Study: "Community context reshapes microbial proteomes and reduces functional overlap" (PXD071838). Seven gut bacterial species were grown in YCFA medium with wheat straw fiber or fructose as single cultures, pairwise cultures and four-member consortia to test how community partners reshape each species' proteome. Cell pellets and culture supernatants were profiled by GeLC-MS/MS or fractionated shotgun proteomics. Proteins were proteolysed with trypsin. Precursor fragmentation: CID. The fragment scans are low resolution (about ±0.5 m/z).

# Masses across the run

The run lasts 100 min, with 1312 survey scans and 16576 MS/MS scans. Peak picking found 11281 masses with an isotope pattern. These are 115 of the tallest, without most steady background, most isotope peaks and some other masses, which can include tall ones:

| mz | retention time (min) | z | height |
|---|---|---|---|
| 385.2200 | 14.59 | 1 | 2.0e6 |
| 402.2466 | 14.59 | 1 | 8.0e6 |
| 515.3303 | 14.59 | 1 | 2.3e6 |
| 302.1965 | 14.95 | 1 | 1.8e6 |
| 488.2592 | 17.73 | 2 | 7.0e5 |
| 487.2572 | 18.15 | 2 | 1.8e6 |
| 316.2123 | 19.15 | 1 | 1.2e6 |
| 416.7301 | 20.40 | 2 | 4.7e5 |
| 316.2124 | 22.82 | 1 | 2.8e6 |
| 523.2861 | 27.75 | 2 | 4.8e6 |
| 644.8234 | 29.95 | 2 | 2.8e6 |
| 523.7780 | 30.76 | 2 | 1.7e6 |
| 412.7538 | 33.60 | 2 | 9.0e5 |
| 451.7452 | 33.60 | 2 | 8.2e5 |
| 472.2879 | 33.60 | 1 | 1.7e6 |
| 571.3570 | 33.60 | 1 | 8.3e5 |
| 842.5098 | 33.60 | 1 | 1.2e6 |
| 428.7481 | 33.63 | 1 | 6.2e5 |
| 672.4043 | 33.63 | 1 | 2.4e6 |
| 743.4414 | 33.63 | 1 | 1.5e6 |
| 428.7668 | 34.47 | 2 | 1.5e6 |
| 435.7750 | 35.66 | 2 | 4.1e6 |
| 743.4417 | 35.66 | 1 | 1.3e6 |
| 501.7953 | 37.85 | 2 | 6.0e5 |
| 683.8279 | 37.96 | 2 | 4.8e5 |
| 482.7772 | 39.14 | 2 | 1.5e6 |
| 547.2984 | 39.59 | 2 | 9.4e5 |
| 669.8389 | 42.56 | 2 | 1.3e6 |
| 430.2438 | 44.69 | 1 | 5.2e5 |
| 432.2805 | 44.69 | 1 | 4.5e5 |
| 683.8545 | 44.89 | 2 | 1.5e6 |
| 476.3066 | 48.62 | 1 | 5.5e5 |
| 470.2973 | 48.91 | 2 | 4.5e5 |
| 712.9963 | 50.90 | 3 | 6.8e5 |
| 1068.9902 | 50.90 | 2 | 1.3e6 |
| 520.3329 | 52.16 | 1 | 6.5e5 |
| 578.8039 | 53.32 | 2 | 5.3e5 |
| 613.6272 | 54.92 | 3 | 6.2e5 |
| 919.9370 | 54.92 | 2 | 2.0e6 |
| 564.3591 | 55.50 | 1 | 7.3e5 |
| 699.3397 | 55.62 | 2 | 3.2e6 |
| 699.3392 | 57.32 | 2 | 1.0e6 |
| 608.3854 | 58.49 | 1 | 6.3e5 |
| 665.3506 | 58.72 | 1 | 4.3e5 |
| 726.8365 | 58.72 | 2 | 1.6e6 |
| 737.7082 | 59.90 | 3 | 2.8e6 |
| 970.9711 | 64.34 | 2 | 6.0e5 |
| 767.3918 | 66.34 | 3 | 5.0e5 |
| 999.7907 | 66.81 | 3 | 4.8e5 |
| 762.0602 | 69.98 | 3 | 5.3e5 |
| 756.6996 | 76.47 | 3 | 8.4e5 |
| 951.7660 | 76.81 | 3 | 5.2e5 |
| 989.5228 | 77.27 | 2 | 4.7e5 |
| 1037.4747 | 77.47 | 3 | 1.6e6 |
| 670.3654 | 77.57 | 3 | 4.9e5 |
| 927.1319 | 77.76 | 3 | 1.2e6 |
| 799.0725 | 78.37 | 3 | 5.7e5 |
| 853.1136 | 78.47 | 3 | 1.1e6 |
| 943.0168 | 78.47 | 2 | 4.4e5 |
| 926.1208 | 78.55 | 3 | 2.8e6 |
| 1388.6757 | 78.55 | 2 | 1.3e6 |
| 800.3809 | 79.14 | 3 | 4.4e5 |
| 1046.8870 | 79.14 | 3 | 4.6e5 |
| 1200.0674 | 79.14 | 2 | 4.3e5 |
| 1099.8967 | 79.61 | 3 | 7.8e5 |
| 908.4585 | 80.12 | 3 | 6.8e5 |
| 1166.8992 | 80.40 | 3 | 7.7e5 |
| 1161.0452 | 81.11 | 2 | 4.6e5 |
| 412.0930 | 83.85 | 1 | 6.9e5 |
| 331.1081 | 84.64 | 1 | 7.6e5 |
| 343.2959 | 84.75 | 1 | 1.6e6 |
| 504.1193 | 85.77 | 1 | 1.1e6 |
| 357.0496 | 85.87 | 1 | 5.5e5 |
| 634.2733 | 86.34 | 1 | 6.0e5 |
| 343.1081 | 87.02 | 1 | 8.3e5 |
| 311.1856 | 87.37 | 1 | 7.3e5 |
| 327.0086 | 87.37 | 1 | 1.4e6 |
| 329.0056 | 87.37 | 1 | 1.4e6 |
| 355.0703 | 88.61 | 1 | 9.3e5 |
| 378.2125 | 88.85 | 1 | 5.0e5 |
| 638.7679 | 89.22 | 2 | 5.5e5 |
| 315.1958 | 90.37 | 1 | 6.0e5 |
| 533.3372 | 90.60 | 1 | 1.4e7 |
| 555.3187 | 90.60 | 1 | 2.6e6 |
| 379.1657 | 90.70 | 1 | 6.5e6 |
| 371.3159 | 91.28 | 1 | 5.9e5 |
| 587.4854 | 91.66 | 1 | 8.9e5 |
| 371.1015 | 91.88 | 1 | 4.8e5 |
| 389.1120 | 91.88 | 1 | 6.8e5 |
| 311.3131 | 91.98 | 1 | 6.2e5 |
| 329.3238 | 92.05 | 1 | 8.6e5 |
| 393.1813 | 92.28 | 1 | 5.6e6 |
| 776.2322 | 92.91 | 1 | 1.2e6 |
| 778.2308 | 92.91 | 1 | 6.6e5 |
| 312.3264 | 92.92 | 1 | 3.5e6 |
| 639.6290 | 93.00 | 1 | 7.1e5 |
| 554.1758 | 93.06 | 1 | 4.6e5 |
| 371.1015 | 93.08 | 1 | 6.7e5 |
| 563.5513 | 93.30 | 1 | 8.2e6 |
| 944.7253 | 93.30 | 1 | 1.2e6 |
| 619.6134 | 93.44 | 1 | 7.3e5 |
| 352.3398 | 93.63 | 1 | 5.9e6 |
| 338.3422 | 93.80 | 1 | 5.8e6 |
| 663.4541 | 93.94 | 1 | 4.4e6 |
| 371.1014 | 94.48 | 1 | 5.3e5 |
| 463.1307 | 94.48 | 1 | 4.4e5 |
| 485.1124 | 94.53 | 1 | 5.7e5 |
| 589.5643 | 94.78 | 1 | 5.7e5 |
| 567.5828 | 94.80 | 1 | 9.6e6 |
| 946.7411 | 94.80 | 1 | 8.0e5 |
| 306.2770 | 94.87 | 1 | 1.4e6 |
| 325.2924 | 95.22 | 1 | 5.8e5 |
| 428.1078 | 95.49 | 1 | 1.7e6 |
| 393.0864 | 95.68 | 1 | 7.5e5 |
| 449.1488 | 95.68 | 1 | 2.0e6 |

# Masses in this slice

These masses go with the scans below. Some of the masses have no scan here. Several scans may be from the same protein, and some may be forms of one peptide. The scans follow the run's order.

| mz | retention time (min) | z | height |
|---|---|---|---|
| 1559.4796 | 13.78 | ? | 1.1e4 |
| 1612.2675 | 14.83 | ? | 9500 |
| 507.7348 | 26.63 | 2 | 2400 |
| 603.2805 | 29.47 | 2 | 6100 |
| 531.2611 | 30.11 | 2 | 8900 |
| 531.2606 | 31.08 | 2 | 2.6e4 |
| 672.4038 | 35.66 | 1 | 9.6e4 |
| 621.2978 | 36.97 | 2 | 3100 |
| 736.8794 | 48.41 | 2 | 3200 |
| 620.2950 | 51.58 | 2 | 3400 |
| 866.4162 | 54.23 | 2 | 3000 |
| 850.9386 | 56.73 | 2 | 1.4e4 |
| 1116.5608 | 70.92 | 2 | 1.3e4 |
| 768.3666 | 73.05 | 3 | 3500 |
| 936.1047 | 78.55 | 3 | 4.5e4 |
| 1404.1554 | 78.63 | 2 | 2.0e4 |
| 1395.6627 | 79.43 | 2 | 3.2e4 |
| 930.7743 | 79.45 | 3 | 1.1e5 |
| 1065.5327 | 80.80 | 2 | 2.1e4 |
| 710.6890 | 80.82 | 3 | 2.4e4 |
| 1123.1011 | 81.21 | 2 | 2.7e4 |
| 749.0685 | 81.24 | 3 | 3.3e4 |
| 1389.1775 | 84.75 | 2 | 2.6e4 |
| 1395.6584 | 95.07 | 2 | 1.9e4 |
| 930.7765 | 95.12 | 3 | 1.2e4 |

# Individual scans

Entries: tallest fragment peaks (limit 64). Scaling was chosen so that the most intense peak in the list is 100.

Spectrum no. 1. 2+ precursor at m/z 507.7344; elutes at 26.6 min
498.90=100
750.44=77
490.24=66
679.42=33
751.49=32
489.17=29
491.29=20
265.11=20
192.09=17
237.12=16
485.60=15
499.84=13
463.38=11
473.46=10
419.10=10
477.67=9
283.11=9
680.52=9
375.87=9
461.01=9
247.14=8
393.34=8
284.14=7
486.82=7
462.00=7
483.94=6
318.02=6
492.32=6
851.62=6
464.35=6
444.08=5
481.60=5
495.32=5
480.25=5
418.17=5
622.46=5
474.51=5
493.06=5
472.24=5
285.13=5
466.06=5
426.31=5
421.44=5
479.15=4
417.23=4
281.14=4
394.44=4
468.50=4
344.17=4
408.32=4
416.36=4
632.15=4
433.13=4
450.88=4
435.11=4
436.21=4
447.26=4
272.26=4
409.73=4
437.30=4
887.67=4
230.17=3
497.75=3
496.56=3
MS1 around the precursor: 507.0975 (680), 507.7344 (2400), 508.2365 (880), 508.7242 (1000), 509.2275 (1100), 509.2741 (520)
Peptide candidates:
#1 YTAGNDFAR, 99%
From: Transcriptional attenuator, LytR family (SAMN02745229_04043, A0A1M6G871, Butyrivibrio fibrisolvens)
Assigned peaks:
237.12,a(2)+
247.14,b(2)-H2O+
265.11,b(2)+
375.87,y(7)++
426.31,y(8)++
490.24,b(5)-NH3+
498.90,precursor-H2O++
679.42,y(6)+
680.52,y(6)+ isotope
750.44,y(7)+
751.49,y(7)+ isotope

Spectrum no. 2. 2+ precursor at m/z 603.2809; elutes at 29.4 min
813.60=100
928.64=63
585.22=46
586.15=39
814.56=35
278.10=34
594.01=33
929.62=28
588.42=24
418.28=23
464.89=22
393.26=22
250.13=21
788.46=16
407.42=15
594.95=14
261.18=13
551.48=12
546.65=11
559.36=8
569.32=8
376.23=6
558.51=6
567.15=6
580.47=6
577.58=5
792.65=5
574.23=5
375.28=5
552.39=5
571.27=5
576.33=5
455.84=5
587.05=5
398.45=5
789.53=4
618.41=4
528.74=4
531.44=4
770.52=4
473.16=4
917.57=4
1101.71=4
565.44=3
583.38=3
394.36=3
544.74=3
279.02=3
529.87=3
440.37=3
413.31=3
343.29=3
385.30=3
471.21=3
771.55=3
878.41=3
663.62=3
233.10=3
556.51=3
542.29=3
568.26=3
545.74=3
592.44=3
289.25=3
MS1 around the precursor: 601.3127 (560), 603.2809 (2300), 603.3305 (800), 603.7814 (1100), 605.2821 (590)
Peptide candidates:
#1 NYDPQGIENR, 99%
From: Valine--tRNA ligase (valS, A0A1M5ZU27, Butyrivibrio fibrisolvens)
Assigned peaks:
250.13,a(2)+
261.18,b(2)-NH3+
278.10,b(2)+
289.25,y(2)+
375.28,b(3)-H2O+
376.23,b(3)-NH3+
393.26,b(3)+
394.36,b(3)+ isotope
407.42,y(7)++
418.28,y(3)+
464.89,y(8)++
531.44,y(4)+
546.65,y(9)++
588.42,y(5)+
594.01,precursor-H2O++
618.41,b(5)+
770.52,b(7)-H2O+
788.46,b(7)+
789.53,b(7)+ isotope
813.60,y(7)+
814.56,y(7)+ isotope
917.57,b(8)+
928.64,y(8)+
929.62,y(8)+ isotope

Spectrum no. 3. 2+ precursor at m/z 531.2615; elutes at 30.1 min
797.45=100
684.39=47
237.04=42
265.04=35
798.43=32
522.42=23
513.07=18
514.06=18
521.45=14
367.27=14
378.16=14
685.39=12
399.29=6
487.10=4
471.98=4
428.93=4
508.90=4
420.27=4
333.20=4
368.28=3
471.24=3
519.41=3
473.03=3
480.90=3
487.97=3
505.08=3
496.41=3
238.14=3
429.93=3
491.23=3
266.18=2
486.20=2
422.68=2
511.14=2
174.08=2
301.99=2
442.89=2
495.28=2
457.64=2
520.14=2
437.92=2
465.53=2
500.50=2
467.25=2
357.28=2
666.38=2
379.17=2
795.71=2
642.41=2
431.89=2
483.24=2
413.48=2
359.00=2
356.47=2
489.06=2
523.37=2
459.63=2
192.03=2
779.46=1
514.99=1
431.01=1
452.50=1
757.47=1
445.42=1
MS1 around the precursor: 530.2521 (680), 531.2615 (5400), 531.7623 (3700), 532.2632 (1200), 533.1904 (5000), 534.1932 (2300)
Peptide candidates:
#1 TYIYTN[Deamidated]GTK, 98%
From: CNA-B domain-containing protein (SAMN02745229_01518, A0A1M5YIN7, Butyrivibrio fibrisolvens)
Assigned peaks:
237.04,a(2)+
265.04,b(2)+
378.16,b(3)+
379.17,b(3)+ isotope
420.27,y(4)+
521.45,y(5)+
522.42,precursor-H2O++
684.39,y(6)+
685.39,y(6)+ isotope
797.45,y(7)+
798.43,y(7)+ isotope

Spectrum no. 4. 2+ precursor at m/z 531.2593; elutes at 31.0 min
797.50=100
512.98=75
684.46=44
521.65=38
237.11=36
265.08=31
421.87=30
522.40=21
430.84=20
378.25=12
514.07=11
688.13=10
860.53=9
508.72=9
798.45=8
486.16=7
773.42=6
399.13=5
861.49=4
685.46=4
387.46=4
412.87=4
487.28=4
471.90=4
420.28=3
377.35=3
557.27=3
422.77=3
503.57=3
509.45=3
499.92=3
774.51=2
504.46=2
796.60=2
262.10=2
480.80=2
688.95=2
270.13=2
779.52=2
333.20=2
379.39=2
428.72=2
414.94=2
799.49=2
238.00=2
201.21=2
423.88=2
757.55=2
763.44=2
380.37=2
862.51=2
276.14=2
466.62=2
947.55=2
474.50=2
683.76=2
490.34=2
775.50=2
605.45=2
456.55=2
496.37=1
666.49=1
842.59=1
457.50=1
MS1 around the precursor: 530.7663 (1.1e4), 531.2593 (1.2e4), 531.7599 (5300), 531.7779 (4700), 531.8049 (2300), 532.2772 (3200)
The same precursor as scan 3. Shared peaks include that scan's b(2)+, b(3)+, y(4)+, y(6)+ and y(7)+.
Peptide candidates:
#1 TYIYTN[Deamidated]GTK, 98%
From: CNA-B domain-containing protein (SAMN02745229_01518, A0A1M5YIN7, Butyrivibrio fibrisolvens)
Assigned peaks:
237.11,a(2)+
265.08,b(2)+
378.25,b(3)+
379.39,b(3)+ isotope
420.28,y(4)+
480.80,y(8)++
684.46,y(6)+
685.46,y(6)+ isotope
779.52,y(7)-H2O+
797.50,y(7)+
798.45,y(7)+ isotope

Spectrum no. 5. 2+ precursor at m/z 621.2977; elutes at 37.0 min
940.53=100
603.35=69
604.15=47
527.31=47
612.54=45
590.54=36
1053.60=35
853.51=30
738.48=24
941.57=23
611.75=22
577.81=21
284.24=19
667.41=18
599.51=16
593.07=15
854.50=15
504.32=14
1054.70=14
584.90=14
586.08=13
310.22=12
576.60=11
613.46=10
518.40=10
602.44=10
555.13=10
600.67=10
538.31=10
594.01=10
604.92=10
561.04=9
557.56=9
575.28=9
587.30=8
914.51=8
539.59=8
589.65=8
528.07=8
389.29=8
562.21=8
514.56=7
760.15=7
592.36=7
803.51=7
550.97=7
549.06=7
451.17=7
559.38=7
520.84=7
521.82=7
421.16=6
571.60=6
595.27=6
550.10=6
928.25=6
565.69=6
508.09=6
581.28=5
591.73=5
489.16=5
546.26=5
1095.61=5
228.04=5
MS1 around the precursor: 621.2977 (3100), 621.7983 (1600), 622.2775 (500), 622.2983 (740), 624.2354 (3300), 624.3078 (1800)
Peptide candidates:
#1 TSISDAEVEYK, 99%
From: Valine--tRNA ligase (valS, A0A1M5ZU27, Butyrivibrio fibrisolvens)
Assigned peaks:
284.24,b(3)-H2O+
310.22,y(2)+
389.29,b(4)+
504.32,b(5)+
527.31,y(9)++
538.31,y(4)+
575.28,b(6)+
612.54,precursor-H2O++
667.41,y(5)+
738.48,y(6)+
803.51,b(8)+
853.51,y(7)+
854.50,y(7)+ isotope
914.51,b(9)-H2O+
940.53,y(8)+
941.57,y(8)+ isotope
1053.60,y(9)+
1054.70,y(9)+ isotope
1095.61,b(10)+

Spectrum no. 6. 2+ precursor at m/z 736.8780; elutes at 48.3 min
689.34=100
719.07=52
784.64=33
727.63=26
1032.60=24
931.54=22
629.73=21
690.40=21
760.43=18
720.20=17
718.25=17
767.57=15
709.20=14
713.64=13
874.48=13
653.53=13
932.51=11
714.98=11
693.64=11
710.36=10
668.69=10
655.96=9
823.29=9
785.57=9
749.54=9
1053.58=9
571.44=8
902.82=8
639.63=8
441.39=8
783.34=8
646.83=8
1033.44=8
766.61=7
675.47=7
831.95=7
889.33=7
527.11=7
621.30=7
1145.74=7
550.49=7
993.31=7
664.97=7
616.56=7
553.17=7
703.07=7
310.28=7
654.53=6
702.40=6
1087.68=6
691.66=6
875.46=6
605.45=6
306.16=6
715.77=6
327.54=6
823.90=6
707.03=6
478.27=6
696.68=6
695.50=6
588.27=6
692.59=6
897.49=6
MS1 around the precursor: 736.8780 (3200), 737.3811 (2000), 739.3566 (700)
Peptide candidates:
#1 LTLITGNAPGNDMR, 99%
From: Valine--tRNA ligase (valS, A0A1M5ZU27, Butyrivibrio fibrisolvens)
Assigned peaks:
306.16,y(2)+
310.28,b(3)-H2O+
441.39,b(4)+
571.44,a(6)+
689.34,y(6)+
690.40,y(6)+ isotope
695.50,b(7)-H2O+
713.64,b(7)+
760.43,y(7)+
766.61,b(8)-H2O+
767.57,b(8)-NH3+
784.64,b(8)+
785.57,b(8)+ isotope
874.48,y(8)+
875.46,y(8)+ isotope
931.54,y(9)+
932.51,y(9)+ isotope
1032.60,y(10)+
1033.44,y(10)+ isotope
1145.74,y(11)+

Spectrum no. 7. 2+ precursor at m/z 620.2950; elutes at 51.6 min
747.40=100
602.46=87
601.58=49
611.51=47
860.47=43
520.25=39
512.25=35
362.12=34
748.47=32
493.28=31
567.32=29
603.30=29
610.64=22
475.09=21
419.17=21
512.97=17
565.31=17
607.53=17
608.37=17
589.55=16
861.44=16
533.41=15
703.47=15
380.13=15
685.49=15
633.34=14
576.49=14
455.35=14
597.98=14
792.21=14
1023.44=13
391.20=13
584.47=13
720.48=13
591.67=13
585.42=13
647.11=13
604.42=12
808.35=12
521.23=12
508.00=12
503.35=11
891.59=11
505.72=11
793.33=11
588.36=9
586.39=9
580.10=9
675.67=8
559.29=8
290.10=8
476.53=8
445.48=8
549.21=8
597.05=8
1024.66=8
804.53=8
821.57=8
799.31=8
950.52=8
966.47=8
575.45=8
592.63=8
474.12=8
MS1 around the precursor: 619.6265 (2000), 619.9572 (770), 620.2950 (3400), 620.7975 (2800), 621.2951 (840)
Peptide candidates:
#1 DTYLNLTEDR, 99%
From: Transcriptional attenuator, LytR family (SAMN02745229_04043, A0A1M6G871, Butyrivibrio fibrisolvens)
Assigned peaks:
290.10,y(2)+
362.12,b(3)-H2O+
380.13,b(3)+
419.17,y(3)+
493.28,b(4)+
512.25,y(8)++
520.25,y(4)+
521.23,y(4)+ isotope
611.51,precursor-H2O++
633.34,y(5)+
720.48,b(6)+
747.40,y(6)+
748.47,y(6)+ isotope
821.57,b(7)+
860.47,y(7)+
861.44,y(7)+ isotope
950.52,b(8)+
1023.44,y(8)+

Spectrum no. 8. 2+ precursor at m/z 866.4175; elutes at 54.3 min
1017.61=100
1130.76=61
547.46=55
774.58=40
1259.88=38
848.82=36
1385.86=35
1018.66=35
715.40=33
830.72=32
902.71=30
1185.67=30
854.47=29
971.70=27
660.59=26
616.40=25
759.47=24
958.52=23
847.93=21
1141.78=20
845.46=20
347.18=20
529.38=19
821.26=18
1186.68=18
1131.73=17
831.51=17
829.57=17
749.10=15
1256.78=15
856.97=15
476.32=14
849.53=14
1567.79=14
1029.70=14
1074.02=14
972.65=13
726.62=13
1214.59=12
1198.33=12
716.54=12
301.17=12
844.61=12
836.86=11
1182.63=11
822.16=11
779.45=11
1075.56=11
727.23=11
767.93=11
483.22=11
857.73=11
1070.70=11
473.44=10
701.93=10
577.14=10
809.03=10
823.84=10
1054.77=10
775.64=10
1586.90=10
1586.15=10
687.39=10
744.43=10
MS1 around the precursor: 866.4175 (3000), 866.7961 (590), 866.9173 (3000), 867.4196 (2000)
Peptide candidates:
#1 VDEEELDQNIAETVK, 99%
From: Transcriptional attenuator, LytR family (SAMN02745229_04043, A0A1M6G871, Butyrivibrio fibrisolvens)
Assigned peaks:
473.44,b(4)+
476.32,y(4)+
547.46,y(5)+
660.59,y(6)+
687.39,a(6)+
715.40,b(6)+
716.54,b(6)+ isotope
759.47,y(13)++
774.58,y(7)+
775.64,y(7)+ isotope
902.71,y(8)+
958.52,b(8)+
1017.61,y(9)+
1018.66,y(9)+ isotope
1130.76,y(10)+
1131.73,y(10)+ isotope
1185.67,b(10)+
1186.68,b(10)+ isotope
1256.78,b(11)+
1259.88,y(11)+
1385.86,b(12)+
1567.79,b(14)-H2O+

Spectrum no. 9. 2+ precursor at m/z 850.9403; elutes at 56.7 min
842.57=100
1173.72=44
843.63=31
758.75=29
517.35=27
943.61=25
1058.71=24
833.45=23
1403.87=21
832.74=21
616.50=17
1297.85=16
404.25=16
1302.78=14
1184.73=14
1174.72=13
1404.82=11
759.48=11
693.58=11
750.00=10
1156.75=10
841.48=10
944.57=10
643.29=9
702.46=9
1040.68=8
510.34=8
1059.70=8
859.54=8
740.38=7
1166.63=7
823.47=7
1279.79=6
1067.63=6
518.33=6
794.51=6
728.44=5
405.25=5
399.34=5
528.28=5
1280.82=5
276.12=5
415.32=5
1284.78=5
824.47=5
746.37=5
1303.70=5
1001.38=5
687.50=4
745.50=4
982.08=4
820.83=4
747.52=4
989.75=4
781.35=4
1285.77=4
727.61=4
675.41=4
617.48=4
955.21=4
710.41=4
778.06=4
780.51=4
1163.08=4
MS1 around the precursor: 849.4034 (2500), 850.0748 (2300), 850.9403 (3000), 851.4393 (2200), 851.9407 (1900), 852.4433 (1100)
Peptide candidates:
#1 LAITEDDTPEVLGATR, 99%
From: CNA-B domain-containing protein (SAMN02745229_01518, A0A1M5YIN7, Butyrivibrio fibrisolvens)
Assigned peaks:
399.34,b(4)+
404.25,y(4)+
405.25,y(4)+ isotope
510.34,b(5)-H2O+
517.35,y(5)+
518.33,y(5)+ isotope
616.50,y(6)+
617.48,y(6)+ isotope
693.58,y(13)-H2O++
702.46,y(13)++
727.61,y(7)-H2O+
728.44,y(7)-NH3+
745.50,y(7)+
750.00,y(14)-H2O++
794.51,y(15)++
841.48,b(8)-H2O+
842.57,y(8)+
843.63,y(8)+ isotope
859.54,b(8)+
943.61,y(9)+
944.57,y(9)+ isotope
1040.68,y(10)-H2O+
1058.71,y(10)+
1059.70,y(10)+ isotope
1067.63,b(10)-H2O+
1156.75,a(11)+ or y(11)-NH3+
1166.63,b(11)-H2O+
1173.72,y(11)+
1174.72,y(11)+ isotope
1184.73,b(11)+
1279.79,b(12)-H2O+
1280.82,b(12)-H2O+ isotope
1284.78,y(12)-H2O+
1297.85,b(12)+
1302.78,y(12)+
1303.70,y(12)+ isotope
1403.87,y(13)+
1404.82,y(13)+ isotope

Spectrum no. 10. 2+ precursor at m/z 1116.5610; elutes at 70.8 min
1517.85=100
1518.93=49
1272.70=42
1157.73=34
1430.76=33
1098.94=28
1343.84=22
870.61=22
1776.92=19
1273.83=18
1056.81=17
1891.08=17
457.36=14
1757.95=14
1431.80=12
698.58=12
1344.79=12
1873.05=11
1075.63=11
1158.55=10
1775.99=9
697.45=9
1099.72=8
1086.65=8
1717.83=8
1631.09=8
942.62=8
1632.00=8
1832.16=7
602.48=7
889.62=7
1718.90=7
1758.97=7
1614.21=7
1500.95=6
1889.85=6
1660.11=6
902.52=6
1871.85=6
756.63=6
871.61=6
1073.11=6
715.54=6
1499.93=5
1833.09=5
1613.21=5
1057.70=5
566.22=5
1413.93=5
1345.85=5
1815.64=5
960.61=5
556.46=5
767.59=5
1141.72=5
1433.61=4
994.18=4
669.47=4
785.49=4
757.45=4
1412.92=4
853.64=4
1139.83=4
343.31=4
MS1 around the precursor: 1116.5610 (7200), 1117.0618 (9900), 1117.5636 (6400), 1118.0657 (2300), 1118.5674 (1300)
Peptide candidates:
#1 ATDINSISSADTWNSLVNPVK, 99%
From: CNA-B domain-containing protein (SAMN02745229_01518, A0A1M5YIN7, Butyrivibrio fibrisolvens)
Assigned peaks:
343.31,y(3)+
457.36,y(4)+
556.46,y(5)+
602.48,b(6)+
669.47,y(6)+
697.45,b(7)-H2O+
698.58,b(7)-NH3+
715.54,b(7)+
756.63,y(7)+
785.49,b(8)-NH3+
853.64,y(8)-NH3+
870.61,y(8)+
889.62,b(9)+
942.62,b(10)-H2O+
960.61,b(10)+
1056.81,y(9)+
1075.63,b(11)+
1139.83,y(10)-H2O+
1157.73,y(10)+
1272.70,y(11)+
1273.83,y(11)+ isotope
1343.84,y(12)+
1412.92,y(13)-H2O+
1413.93,y(13)-NH3+
1430.76,y(13)+
1431.80,y(13)+ isotope
1499.93,y(14)-H2O+
1500.95,y(14)-NH3+
1517.85,y(14)+
1518.93,y(14)+ isotope
1631.09,y(15)+
1632.00,y(15)+ isotope
1717.83,y(16)+
1718.90,y(16)+ isotope
1757.95,b(17)-H2O+
1775.99,b(17)+
1832.16,y(17)+
1833.09,y(17)+ isotope
1871.85,b(18)-H2O+
1873.05,b(18)-NH3+
1889.85,b(18)+

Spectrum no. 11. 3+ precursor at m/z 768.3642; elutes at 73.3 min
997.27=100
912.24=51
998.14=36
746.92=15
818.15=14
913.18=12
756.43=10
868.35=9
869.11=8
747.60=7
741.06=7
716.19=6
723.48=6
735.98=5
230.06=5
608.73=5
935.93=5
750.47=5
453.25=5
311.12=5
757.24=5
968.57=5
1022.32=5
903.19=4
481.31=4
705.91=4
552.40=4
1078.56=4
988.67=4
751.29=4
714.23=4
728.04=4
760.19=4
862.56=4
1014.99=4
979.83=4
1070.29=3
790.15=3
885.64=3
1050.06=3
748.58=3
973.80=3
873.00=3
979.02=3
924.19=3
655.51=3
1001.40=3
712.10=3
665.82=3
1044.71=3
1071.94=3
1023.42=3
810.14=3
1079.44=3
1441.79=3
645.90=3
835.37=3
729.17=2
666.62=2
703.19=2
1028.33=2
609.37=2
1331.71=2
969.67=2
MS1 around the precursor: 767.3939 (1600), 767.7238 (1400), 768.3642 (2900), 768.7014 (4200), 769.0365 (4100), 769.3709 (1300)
Peptide candidates:
#1 YM[Oxidation]GISTGFVDGDLEHLYIKE, 99%
From: Uncharacterized protein (SAMN02745229_01630, A0A1M5YNE7, Butyrivibrio fibrisolvens)
Assigned peaks:
311.12,b(2)+
481.31,b(4)+
552.40,y(4)+
818.15,y(14)++
868.35,y(15)++
912.24,y(16)++
968.57,y(17)++
997.27,y(18)++
1044.71,y(8)+
1078.56,b(19)++
1331.71,y(11)+

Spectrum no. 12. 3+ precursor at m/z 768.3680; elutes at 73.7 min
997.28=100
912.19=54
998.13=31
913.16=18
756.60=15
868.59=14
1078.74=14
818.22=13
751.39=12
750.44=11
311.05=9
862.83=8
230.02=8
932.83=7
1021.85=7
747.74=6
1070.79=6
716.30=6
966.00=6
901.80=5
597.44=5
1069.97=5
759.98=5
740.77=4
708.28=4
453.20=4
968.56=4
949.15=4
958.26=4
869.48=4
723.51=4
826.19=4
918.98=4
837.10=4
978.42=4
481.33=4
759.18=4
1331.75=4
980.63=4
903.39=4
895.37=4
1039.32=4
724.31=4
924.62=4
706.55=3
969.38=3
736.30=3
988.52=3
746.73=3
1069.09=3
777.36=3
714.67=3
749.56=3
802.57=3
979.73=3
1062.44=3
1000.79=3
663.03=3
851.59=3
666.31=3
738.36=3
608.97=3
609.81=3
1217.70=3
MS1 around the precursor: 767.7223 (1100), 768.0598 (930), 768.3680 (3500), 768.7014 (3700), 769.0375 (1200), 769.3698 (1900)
Same precursor as scan 11 and at about the same time. The peaks in common include that scan's b(4)+, b(19)++, y(11)+, y(14)++, y(15)++, y(16)++, y(17)++ and y(18)++.
Peptide candidates:
#1 YM[Oxidation]GISTGFVDGDLEHLYIKE, 99%
From: Uncharacterized protein (SAMN02745229_01630, A0A1M5YNE7, Butyrivibrio fibrisolvens)
Assigned peaks:
311.05,b(2)+
481.33,b(4)+
608.97,y(10)++
666.31,y(11)++
751.39,b(14)++
802.57,y(6)+
818.22,y(14)++
868.59,y(15)++
912.19,y(16)++
968.56,y(17)++
997.28,y(18)++
1078.74,b(19)++
1331.75,y(11)+

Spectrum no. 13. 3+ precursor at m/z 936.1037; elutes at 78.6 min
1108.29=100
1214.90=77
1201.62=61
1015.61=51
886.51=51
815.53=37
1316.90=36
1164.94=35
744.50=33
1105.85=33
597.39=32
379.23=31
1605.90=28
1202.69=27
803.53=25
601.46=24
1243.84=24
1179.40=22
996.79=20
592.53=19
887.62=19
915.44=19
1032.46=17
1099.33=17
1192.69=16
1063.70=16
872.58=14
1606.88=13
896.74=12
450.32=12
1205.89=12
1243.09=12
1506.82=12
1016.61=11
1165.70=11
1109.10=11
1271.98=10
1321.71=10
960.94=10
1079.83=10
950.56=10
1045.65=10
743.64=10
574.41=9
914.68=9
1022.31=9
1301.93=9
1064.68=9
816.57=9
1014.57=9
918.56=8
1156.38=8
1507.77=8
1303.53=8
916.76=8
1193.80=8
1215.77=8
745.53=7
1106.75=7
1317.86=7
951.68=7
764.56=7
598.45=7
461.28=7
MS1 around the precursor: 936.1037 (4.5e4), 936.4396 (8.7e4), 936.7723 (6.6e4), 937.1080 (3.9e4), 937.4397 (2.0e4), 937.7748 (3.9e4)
Peptide candidates:
#1 TYTLLGDGEIEEGQVWEAAM[Oxidation]FAGFR, 99%
From: Transketolase (SAMN02745229_00877, A0A1M5V5B0, Butyrivibrio fibrisolvens)
Assigned peaks:
379.23,y(3)+
450.32,y(4)+
461.28,b(4)-H2O+
574.41,b(5)-H2O+
592.53,b(5)+
597.39,y(5)+
598.45,y(5)+ isotope
601.46,y(10)++
743.64,y(13)++
744.50,y(6)+
745.53,y(6)+ isotope
764.56,b(7)+
803.53,b(8)-H2O+ or b(15)++
815.53,y(7)+
816.57,y(7)+ isotope
872.58,y(15)++
886.51,y(8)+
887.62,y(8)+ isotope
896.74,b(16)++
950.56,b(9)+
951.68,b(9)+ isotope
960.94,b(17)++
996.79,b(18)++
1015.61,y(9)+
1016.61,y(9)+ isotope
1022.31,y(18)++
1032.46,b(19)++
1045.65,b(10)-H2O+
1063.70,b(10)+
1064.68,b(10)+ isotope
1079.83,y(19)++
1099.33,y(20)-H2O++
1105.85,b(20)++
1108.29,y(20)++
1164.94,y(21)++
1179.40,b(21)++
1192.69,b(11)+
1193.80,b(11)+ isotope
1201.62,y(10)+
1202.69,y(10)+ isotope
1205.89,b(22)-H2O++
1214.90,b(22)++
1243.09,b(23)++
1271.98,y(23)++
1316.90,b(24)++
1321.71,b(12)+
1506.82,b(14)+
1507.77,b(14)+ isotope
1605.90,b(15)+
1606.88,b(15)+ isotope

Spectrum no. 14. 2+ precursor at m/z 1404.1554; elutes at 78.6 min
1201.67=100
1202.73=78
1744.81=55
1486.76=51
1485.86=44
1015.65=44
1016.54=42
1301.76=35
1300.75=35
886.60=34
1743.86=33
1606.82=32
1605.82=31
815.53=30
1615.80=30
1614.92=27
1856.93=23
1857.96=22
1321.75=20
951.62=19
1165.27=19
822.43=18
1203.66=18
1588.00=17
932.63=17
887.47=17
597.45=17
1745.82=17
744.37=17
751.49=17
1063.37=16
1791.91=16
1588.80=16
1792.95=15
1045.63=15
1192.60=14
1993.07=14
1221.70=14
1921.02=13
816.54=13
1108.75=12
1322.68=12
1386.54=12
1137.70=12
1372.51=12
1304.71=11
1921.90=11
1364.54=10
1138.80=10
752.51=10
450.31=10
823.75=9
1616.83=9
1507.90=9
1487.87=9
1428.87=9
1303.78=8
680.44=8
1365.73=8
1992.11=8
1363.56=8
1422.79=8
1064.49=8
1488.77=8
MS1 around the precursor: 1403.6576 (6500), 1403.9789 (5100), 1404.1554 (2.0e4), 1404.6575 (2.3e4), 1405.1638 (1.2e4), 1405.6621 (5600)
Peptide candidates:
#1 TYTLLGDGEIEEGQVWEAAM[Oxidation]FAGFR with an M+1 precursor, 98%
From: Transketolase (SAMN02745229_00877, A0A1M5V5B0, Butyrivibrio fibrisolvens)
Assigned peaks:
450.31,y(4)+
597.45,y(5)+
744.37,y(6)+
815.53,y(7)+
816.54,y(7)+ isotope
886.60,y(8)+
887.47,y(8)+ isotope
932.63,b(9)-H2O+
1015.65,y(9)+
1045.63,b(10)-H2O+
1192.60,b(11)+
1201.67,y(10)+
1202.73,y(10)+ isotope
1300.75,y(11)+
1301.76,y(11)+ isotope
1303.78,b(12)-H2O+
1321.75,b(12)+
1322.68,b(12)+ isotope
1428.87,y(12)+
1485.86,y(13)+
1486.76,y(13)+ isotope
1605.82,b(15)+
1606.82,b(15)+ isotope
1614.92,y(14)+
1615.80,y(14)+ isotope
1743.86,y(15)+
1791.91,b(16)+
1792.95,b(16)+ isotope
1856.93,y(16)+
1857.96,y(16)+ isotope
1921.02,b(17)+
1921.90,b(17)+ isotope
1992.11,b(18)+

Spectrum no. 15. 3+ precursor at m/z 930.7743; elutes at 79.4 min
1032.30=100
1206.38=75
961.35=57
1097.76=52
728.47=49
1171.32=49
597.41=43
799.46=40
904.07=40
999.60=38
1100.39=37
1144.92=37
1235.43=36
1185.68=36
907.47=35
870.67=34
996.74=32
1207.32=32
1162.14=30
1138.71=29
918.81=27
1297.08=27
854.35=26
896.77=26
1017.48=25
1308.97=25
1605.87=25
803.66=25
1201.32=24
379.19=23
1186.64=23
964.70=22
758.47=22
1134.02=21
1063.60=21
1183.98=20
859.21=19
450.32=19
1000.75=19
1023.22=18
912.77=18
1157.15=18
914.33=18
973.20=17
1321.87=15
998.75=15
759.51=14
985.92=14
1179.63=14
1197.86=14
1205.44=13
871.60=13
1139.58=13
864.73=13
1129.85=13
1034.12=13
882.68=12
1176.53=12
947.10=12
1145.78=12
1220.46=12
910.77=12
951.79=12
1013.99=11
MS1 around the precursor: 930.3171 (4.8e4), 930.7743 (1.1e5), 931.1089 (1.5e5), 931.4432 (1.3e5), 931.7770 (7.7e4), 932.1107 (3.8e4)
Relative to scan 13, the neutral mass is about 15.99 Da lighter. Shared peaks include scan 13's b(15)+, b(16)++, b(17)++, b(18)++, b(19)++, y(3)+, y(4)+ and y(5)+. Shifted by that mass, divided by the ion's charge: scan 13's b(20)++ to 1097.76, b(21)++ to 1171.32, b(23)++ to 1235.43, b(24)++ to 1308.97, y(6)+ to 728.47.
Peptide candidates:
#1 TYTLLGDGEIEEGQVWEAAMFAGFR, 99%
From: Transketolase (SAMN02745229_00877, A0A1M5V5B0, Butyrivibrio fibrisolvens)
Assigned peaks:
379.19,y(3)+
450.32,y(4)+
597.41,y(5)+
728.47,y(6)+
799.46,y(7)+
803.66,b(15)++
864.73,y(15)++
870.67,y(8)+
871.60,y(8)+ isotope
896.77,b(16)++
961.35,b(17)++
985.92,y(17)++
996.74,b(18)++
999.60,y(9)+
1000.75,y(9)+ isotope
1013.99,y(18)++
1023.22,b(19)-H2O++
1032.30,b(19)++
1063.60,b(10)+
1097.76,b(20)++
1100.39,y(20)++
1162.14,b(21)-H2O++
1171.32,b(21)++
1185.68,y(10)+
1186.64,y(10)+ isotope
1197.86,b(22)-H2O++
1206.38,b(22)++
1235.43,b(23)++
1308.97,b(24)++
1605.87,b(15)+

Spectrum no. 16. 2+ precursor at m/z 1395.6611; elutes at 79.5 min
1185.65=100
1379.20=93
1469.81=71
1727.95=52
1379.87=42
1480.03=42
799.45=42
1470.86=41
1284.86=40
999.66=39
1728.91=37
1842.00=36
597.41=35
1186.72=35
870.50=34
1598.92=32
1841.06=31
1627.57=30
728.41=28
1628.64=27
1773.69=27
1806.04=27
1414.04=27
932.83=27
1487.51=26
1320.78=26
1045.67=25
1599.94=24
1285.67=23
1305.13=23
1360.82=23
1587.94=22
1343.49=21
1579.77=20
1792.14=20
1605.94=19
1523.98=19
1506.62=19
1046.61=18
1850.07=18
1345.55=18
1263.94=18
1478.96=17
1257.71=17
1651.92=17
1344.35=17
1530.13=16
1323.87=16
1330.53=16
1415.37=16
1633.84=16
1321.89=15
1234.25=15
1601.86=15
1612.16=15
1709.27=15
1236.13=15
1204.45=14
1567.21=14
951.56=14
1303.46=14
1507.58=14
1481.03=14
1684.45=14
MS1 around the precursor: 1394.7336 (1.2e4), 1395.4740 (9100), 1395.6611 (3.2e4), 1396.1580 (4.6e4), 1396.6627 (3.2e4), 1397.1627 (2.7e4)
The same neutral mass as scan 15, at another charge and at about the same time. The peaks in common include scan 15's b(15)+, y(5)+, y(6)+, y(7)+, y(8)+, y(9)+ and y(10)+.
Peptide candidates:
#1 TYTLLGDGEIEEGQVWEAAMFAGFR, 99%
From: Transketolase (SAMN02745229_00877, A0A1M5V5B0, Butyrivibrio fibrisolvens)
Assigned peaks:
597.41,y(5)+
728.41,y(6)+
799.45,y(7)+
870.50,y(8)+
999.66,y(9)+
1045.67,b(10)-H2O+
1046.61,b(10)-H2O+ isotope
1185.65,y(10)+
1186.72,y(10)+ isotope
1263.94,y(23)++
1284.86,y(11)+
1285.67,y(11)+ isotope
1360.82,b(13)-H2O+
1469.81,y(13)+
1470.86,y(13)+ isotope
1587.94,b(15)-H2O+
1598.92,y(14)+
1599.94,y(14)+ isotope
1605.94,b(15)+
1727.95,y(15)+
1728.91,y(15)+ isotope
1841.06,y(16)+
1842.00,y(16)+ isotope

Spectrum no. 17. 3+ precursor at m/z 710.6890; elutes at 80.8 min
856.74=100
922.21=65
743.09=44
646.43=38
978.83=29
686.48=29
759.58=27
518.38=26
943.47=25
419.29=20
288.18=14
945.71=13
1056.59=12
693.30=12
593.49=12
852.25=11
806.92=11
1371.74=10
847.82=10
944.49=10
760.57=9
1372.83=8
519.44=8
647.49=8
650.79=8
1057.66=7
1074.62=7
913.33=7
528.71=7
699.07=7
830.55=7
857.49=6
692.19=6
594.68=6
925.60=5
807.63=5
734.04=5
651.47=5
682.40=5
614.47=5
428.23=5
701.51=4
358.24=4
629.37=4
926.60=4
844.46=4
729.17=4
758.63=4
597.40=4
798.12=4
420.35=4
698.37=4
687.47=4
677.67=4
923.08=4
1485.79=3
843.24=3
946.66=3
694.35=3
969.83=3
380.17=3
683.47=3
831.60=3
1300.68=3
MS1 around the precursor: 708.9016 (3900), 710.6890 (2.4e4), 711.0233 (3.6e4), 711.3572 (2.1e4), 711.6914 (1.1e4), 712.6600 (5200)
Peptide candidates:
#1 QVAEWDDVLEDAIQVMLR, 99%
From: Uncharacterized protein (SAMN02745229_01630, A0A1M5YNE7, Butyrivibrio fibrisolvens)
Assigned peaks:
288.18,y(2)+
419.29,y(3)+
420.35,y(3)+ isotope
428.23,b(4)+
518.38,y(4)+
519.44,y(4)+ isotope
593.49,b(10)++
597.40,b(5)-NH3+
614.47,b(5)+
629.37,y(5)-NH3+
646.43,y(5)+
647.49,y(5)+ isotope
650.79,b(11)++
686.48,b(12)++
701.51,y(12)++
734.04,b(13)-H2O++
743.09,b(13)++
759.58,y(6)+
760.57,y(6)+ isotope
798.12,b(14)-H2O++
806.92,b(14)++
830.55,y(7)+
831.60,y(7)+ isotope
844.46,b(7)+
852.25,y(14)++
856.74,b(15)++
922.21,b(16)++
943.47,b(8)+
944.49,b(8)+ isotope
945.71,y(8)+
946.66,y(8)+ isotope
978.83,b(17)++
1056.59,b(9)+
1057.66,b(9)+ isotope
1074.62,y(9)+
1300.68,b(11)+
1371.74,b(12)+
1372.83,b(12)+ isotope

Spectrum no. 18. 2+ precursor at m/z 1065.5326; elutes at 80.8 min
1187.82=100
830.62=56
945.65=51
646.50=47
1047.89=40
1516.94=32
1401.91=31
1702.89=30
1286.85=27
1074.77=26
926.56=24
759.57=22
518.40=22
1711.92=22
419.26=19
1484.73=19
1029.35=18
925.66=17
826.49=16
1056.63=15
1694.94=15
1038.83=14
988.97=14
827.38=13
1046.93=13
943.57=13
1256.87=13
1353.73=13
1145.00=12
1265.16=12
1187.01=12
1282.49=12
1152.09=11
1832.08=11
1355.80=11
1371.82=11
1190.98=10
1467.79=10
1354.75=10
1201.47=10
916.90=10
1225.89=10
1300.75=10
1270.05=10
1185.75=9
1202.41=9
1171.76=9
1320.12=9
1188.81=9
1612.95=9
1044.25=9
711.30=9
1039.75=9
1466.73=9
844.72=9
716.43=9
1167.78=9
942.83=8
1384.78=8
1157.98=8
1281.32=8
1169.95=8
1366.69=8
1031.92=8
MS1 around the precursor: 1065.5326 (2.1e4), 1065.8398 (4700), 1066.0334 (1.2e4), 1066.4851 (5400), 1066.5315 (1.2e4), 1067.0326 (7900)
Same neutral mass as scan 17, in a different charge state and at about the same time. Shared peaks include that scan's b(12)+, y(3)+, y(4)+, y(5)+, y(6)+, y(7)+, y(8)+ and y(9)+.
Peptide candidates:
#1 QVAEWDDVLEDAIQVMLR, 99%
From: Uncharacterized protein (SAMN02745229_01630, A0A1M5YNE7, Butyrivibrio fibrisolvens)
Assigned peaks:
419.26,y(3)+
518.40,y(4)+
646.50,y(5)+
759.57,y(6)+
826.49,b(7)-H2O+
830.62,y(7)+
925.66,b(8)-H2O+
926.56,b(8)-NH3+
943.57,b(8)+
945.65,y(8)+
1074.77,y(9)+
1185.75,b(10)+
1187.82,y(10)+
1188.81,y(10)+ isotope
1286.85,y(11)+
1300.75,b(11)+
1353.73,b(12)-H2O+
1371.82,b(12)+
1401.91,y(12)+
1466.73,b(13)-H2O+
1467.79,b(13)-NH3+
1484.73,b(13)+
1516.94,y(13)+
1612.95,b(14)+
1694.94,b(15)-NH3+
1702.89,y(14)+
1711.92,b(15)+
1832.08,y(15)+

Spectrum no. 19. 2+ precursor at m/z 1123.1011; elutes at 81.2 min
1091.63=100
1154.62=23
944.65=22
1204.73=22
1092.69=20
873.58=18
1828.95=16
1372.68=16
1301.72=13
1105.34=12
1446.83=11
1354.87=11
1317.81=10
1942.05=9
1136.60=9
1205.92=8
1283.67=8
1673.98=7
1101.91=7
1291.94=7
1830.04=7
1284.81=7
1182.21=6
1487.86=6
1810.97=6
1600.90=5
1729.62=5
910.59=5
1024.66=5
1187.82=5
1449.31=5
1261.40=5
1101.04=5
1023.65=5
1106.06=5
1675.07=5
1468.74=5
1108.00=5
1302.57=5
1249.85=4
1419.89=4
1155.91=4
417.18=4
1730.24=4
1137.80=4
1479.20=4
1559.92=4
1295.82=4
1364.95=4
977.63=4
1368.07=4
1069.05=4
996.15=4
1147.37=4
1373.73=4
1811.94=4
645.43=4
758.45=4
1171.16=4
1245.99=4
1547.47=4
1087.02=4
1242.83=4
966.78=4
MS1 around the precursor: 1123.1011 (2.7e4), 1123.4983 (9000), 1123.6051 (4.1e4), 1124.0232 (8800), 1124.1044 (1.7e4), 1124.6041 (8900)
Peptide candidates:
#1 DIETINLELIFADLEVLER, 99%
From: Ribosome-binding ATPase YchF (ychF, A0A1M5TUT3, Butyrivibrio fibrisolvens)
Assigned peaks:
417.18,y(3)+
645.43,y(5)+
758.45,y(6)+
873.58,y(7)+
910.59,b(8)-H2O+
944.65,y(8)+
1023.65,b(9)-H2O+
1024.66,b(9)-NH3+
1091.63,y(9)+
1092.69,y(9)+ isotope
1136.60,b(10)-H2O+
1154.62,b(10)+
1204.73,y(10)+
1205.92,y(10)+ isotope
1283.67,b(11)-H2O+
1301.72,b(11)+
1302.57,b(11)+ isotope
1317.81,y(11)+
1354.87,b(12)-H2O+
1372.68,b(12)+
1373.73,b(12)+ isotope
1446.83,y(12)+
1487.86,b(13)+
1559.92,y(13)+
1600.90,b(14)+
1673.98,y(14)+
1675.07,y(14)+ isotope
1810.97,b(16)-H2O+
1828.95,b(16)+
1830.04,b(16)+ isotope
1942.05,b(17)+

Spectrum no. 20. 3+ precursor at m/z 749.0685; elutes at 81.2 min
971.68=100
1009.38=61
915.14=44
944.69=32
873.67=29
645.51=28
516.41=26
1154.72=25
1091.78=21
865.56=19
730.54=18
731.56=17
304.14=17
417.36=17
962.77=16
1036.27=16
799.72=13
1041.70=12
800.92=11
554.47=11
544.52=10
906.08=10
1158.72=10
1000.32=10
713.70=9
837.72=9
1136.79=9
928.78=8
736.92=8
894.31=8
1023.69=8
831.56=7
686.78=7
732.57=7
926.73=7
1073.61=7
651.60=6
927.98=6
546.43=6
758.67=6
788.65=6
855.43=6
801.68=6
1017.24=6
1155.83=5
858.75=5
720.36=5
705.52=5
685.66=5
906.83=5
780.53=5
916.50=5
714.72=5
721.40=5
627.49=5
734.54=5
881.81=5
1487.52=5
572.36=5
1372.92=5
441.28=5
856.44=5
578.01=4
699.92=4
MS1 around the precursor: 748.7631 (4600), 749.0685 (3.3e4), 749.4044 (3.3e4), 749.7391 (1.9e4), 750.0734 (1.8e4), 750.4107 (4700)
Same neutral mass as scan 19, in a different charge state and at about the same time. The peaks in common include that scan's b(10)+, b(12)+, y(3)+, y(5)+, y(6)+, y(7)+, y(8)+ and y(9)+.
Peptide candidates:
#1 DIETINLELIFADLEVLER, 99%
From: Ribosome-binding ATPase YchF (ychF, A0A1M5TUT3, Butyrivibrio fibrisolvens)
Assigned peaks:
417.36,y(3)+
441.28,b(4)-H2O+
516.41,y(4)+
544.52,a(5)+
546.43,y(9)++
554.47,b(5)-H2O+
572.36,b(5)+
578.01,b(10)++
627.49,y(5)-H2O+
645.51,y(5)+
651.60,b(11)++
758.67,y(6)+
780.53,y(13)++
837.72,y(14)++
865.56,b(15)++
873.67,y(7)+
894.31,y(15)++
906.08,b(16)-H2O++
915.14,b(16)++
926.73,y(8)-H2O+
944.69,y(8)+
962.77,b(17)-H2O++
971.68,b(17)++
1000.32,y(17)-H2O++
1009.38,y(17)++
1023.69,b(9)-H2O+
1036.27,b(18)++
1041.70,b(9)+
1091.78,y(9)+
1136.79,b(10)-H2O+
1154.72,b(10)+
1155.83,b(10)+ isotope
1372.92,b(12)+

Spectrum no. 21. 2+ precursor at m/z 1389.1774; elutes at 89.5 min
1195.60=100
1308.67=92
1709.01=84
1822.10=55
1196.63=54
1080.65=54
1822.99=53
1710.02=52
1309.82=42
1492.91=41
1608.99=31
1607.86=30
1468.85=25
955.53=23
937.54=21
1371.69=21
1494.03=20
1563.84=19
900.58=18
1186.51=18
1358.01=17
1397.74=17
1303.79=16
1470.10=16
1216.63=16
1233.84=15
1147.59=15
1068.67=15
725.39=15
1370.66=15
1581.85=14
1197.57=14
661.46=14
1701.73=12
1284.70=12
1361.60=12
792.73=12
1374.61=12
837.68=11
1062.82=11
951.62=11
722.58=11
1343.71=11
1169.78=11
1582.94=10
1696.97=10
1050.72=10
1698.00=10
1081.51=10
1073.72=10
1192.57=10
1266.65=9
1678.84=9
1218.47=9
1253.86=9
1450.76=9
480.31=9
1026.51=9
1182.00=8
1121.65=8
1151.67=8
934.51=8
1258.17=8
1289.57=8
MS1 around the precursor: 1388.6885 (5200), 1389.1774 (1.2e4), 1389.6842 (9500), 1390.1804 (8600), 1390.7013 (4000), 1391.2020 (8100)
Peptide candidates: unassigned

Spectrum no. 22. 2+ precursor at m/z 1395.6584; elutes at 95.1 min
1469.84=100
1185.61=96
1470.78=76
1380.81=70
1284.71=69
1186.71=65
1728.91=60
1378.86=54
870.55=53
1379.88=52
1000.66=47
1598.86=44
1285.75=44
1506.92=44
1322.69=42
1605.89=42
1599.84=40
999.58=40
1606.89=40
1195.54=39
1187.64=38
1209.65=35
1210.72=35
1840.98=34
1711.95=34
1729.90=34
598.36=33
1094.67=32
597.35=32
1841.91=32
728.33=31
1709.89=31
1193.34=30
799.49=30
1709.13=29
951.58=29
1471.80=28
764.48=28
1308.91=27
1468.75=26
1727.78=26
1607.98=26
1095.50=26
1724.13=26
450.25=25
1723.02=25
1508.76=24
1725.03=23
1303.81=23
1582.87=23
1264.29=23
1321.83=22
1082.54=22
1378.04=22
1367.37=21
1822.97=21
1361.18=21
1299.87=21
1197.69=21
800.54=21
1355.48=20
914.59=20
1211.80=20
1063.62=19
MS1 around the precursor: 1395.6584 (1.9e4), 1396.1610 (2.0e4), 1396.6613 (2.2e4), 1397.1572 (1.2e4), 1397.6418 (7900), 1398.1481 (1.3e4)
Same neutral mass as scan 15, at another charge, but 16 min later. The peaks in common include scan 15's b(15)+, y(4)+, y(5)+, y(6)+, y(7)+, y(8)+, y(9)+ and y(10)+.
Peptide candidates:
#1 TYTLLGDGEIEEGQVWEAAMFAGFR, 99%
From: Transketolase (SAMN02745229_00877, A0A1M5V5B0, Butyrivibrio fibrisolvens)
Assigned peaks:
450.25,y(4)+
597.35,y(5)+
728.33,y(6)+
764.48,b(7)+
799.49,y(7)+
870.55,y(8)+
999.58,y(9)+
1063.62,b(10)+
1185.61,y(10)+
1186.71,y(10)+ isotope
1284.71,y(11)+
1285.75,y(11)+ isotope
1303.81,b(12)-H2O+
1321.83,b(12)+
1378.86,b(13)+
1379.88,b(13)+ isotope
1469.84,y(13)+
1470.78,y(13)+ isotope
1506.92,b(14)+
1598.86,y(14)+
1599.84,y(14)+ isotope
1605.89,b(15)+
1606.89,b(15)+ isotope
1727.78,y(15)+
1822.97,y(16)-H2O+
1840.98,y(16)+
1841.91,y(16)+ isotope

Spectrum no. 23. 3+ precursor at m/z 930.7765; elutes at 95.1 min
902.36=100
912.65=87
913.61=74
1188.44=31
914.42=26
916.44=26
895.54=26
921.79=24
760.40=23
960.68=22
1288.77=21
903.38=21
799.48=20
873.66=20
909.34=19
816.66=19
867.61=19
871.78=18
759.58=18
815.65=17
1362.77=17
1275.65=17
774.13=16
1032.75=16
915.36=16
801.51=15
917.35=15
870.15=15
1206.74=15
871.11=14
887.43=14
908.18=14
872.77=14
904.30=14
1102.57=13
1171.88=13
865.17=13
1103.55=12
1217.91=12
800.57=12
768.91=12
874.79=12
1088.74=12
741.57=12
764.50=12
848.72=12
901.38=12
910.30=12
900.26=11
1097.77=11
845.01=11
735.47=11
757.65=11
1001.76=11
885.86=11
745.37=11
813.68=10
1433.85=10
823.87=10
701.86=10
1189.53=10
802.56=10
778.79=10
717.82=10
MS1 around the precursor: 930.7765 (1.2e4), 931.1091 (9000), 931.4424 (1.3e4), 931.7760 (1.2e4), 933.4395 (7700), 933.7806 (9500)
Same precursor as scan 15, but 16 min later. Recurring here: that scan's b(20)++, b(22)++ and y(7)+.
Peptide candidates:
#1 TYTLLGDGEIEEGQVWEAAMFAGFR, 60%
From: Transketolase (SAMN02745229_00877, A0A1M5V5B0, Butyrivibrio fibrisolvens), if the peptide is right
Assigned peaks:
735.47,y(13)++
764.50,b(7)+
799.48,y(7)+
800.57,y(7)+ isotope
1097.77,b(20)++
1206.74,b(22)++

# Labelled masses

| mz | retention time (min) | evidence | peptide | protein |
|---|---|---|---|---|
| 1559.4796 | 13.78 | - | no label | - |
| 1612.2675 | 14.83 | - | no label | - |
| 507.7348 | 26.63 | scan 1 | YTAGNDFAR | Transcriptional attenuator, LytR family (A0A1M6G871) |
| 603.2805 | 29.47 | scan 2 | NYDPQGIENR | valS |
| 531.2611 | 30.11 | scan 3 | TYIYTN[Deamidated]GTK | CNA-B domain-containing protein (A0A1M5YIN7) |
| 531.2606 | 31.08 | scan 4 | TYIYTN[Deamidated]GTK | CNA-B domain-containing protein (A0A1M5YIN7) |
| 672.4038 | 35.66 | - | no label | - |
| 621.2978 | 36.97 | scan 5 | TSISDAEVEYK | valS |
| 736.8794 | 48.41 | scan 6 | LTLITGNAPGNDMR | valS |
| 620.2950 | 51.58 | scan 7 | DTYLNLTEDR | Transcriptional attenuator, LytR family (A0A1M6G871) |
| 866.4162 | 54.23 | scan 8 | VDEEELDQNIAETVK | Transcriptional attenuator, LytR family (A0A1M6G871) |
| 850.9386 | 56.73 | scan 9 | LAITEDDTPEVLGATR | CNA-B domain-containing protein (A0A1M5YIN7) |
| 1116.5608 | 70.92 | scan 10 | ATDINSISSADTWNSLVNPVK | CNA-B domain-containing protein (A0A1M5YIN7) |
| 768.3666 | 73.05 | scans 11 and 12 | YM[Oxidation]GISTGFVDGDLEHLYIKE | Uncharacterized protein (A0A1M5YNE7) |
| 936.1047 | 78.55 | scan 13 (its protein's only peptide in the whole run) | TYTLLGDGEIEEGQVWEAAM[Oxidation]FAGFR | Transketolase (A0A1M5V5B0) (rests on one peptide) |
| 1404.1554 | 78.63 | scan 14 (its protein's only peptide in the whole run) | TYTLLGDGEIEEGQVWEAAM[Oxidation]FAGFR with an M+1 precursor | Transketolase (A0A1M5V5B0) (rests on one peptide) |
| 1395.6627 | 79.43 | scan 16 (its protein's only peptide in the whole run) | TYTLLGDGEIEEGQVWEAAMFAGFR | Transketolase (A0A1M5V5B0) (rests on one peptide) |
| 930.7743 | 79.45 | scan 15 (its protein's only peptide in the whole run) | TYTLLGDGEIEEGQVWEAAMFAGFR | Transketolase (A0A1M5V5B0) (rests on one peptide) |
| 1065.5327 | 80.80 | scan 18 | QVAEWDDVLEDAIQVMLR | Uncharacterized protein (A0A1M5YNE7) |
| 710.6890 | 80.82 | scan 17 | QVAEWDDVLEDAIQVMLR | Uncharacterized protein (A0A1M5YNE7) |
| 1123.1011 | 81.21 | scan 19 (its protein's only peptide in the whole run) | DIETINLELIFADLEVLER | ychF (rests on one peptide) |
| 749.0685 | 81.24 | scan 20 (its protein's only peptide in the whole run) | DIETINLELIFADLEVLER | ychF (rests on one peptide) |
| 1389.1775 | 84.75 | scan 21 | no label | - |
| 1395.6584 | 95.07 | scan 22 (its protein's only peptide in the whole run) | TYTLLGDGEIEEGQVWEAAMFAGFR | Transketolase (A0A1M5V5B0) (rests on one peptide) |
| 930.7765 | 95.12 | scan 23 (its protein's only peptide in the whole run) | TYTLLGDGEIEEGQVWEAAMFAGFR (uncertain) | Transketolase (A0A1M5V5B0), if the peptide is right (rests on one peptide) |

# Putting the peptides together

- Scans 1, 7 and 8: 3 peptides of Transcriptional attenuator, LytR family (SAMN02745229_04043, A0A1M6G871, Butyrivibrio fibrisolvens). These scans cover residues 174-188, 240-249 and 350-358 of its 480 residues.
- Scans 2, 5 and 6: 3 peptides of Valine--tRNA ligase (valS, A0A1M5ZU27, Butyrivibrio fibrisolvens). These scans cover residues 8-17, 184-194 and 556-569 of its 890 residues.
- Scans 3, 4, 9 and 10: 3 peptides of CNA-B domain-containing protein (SAMN02745229_01518, A0A1M5YIN7, Butyrivibrio fibrisolvens). These scans cover residues 98-127 and 318-333 of its 366 residues.
- Scans 11, 12, 17 and 18: 2 peptides of Uncharacterized protein (SAMN02745229_01630, A0A1M5YNE7, Butyrivibrio fibrisolvens). These scans cover residues 68-85 and 100-119 of its 119 residues.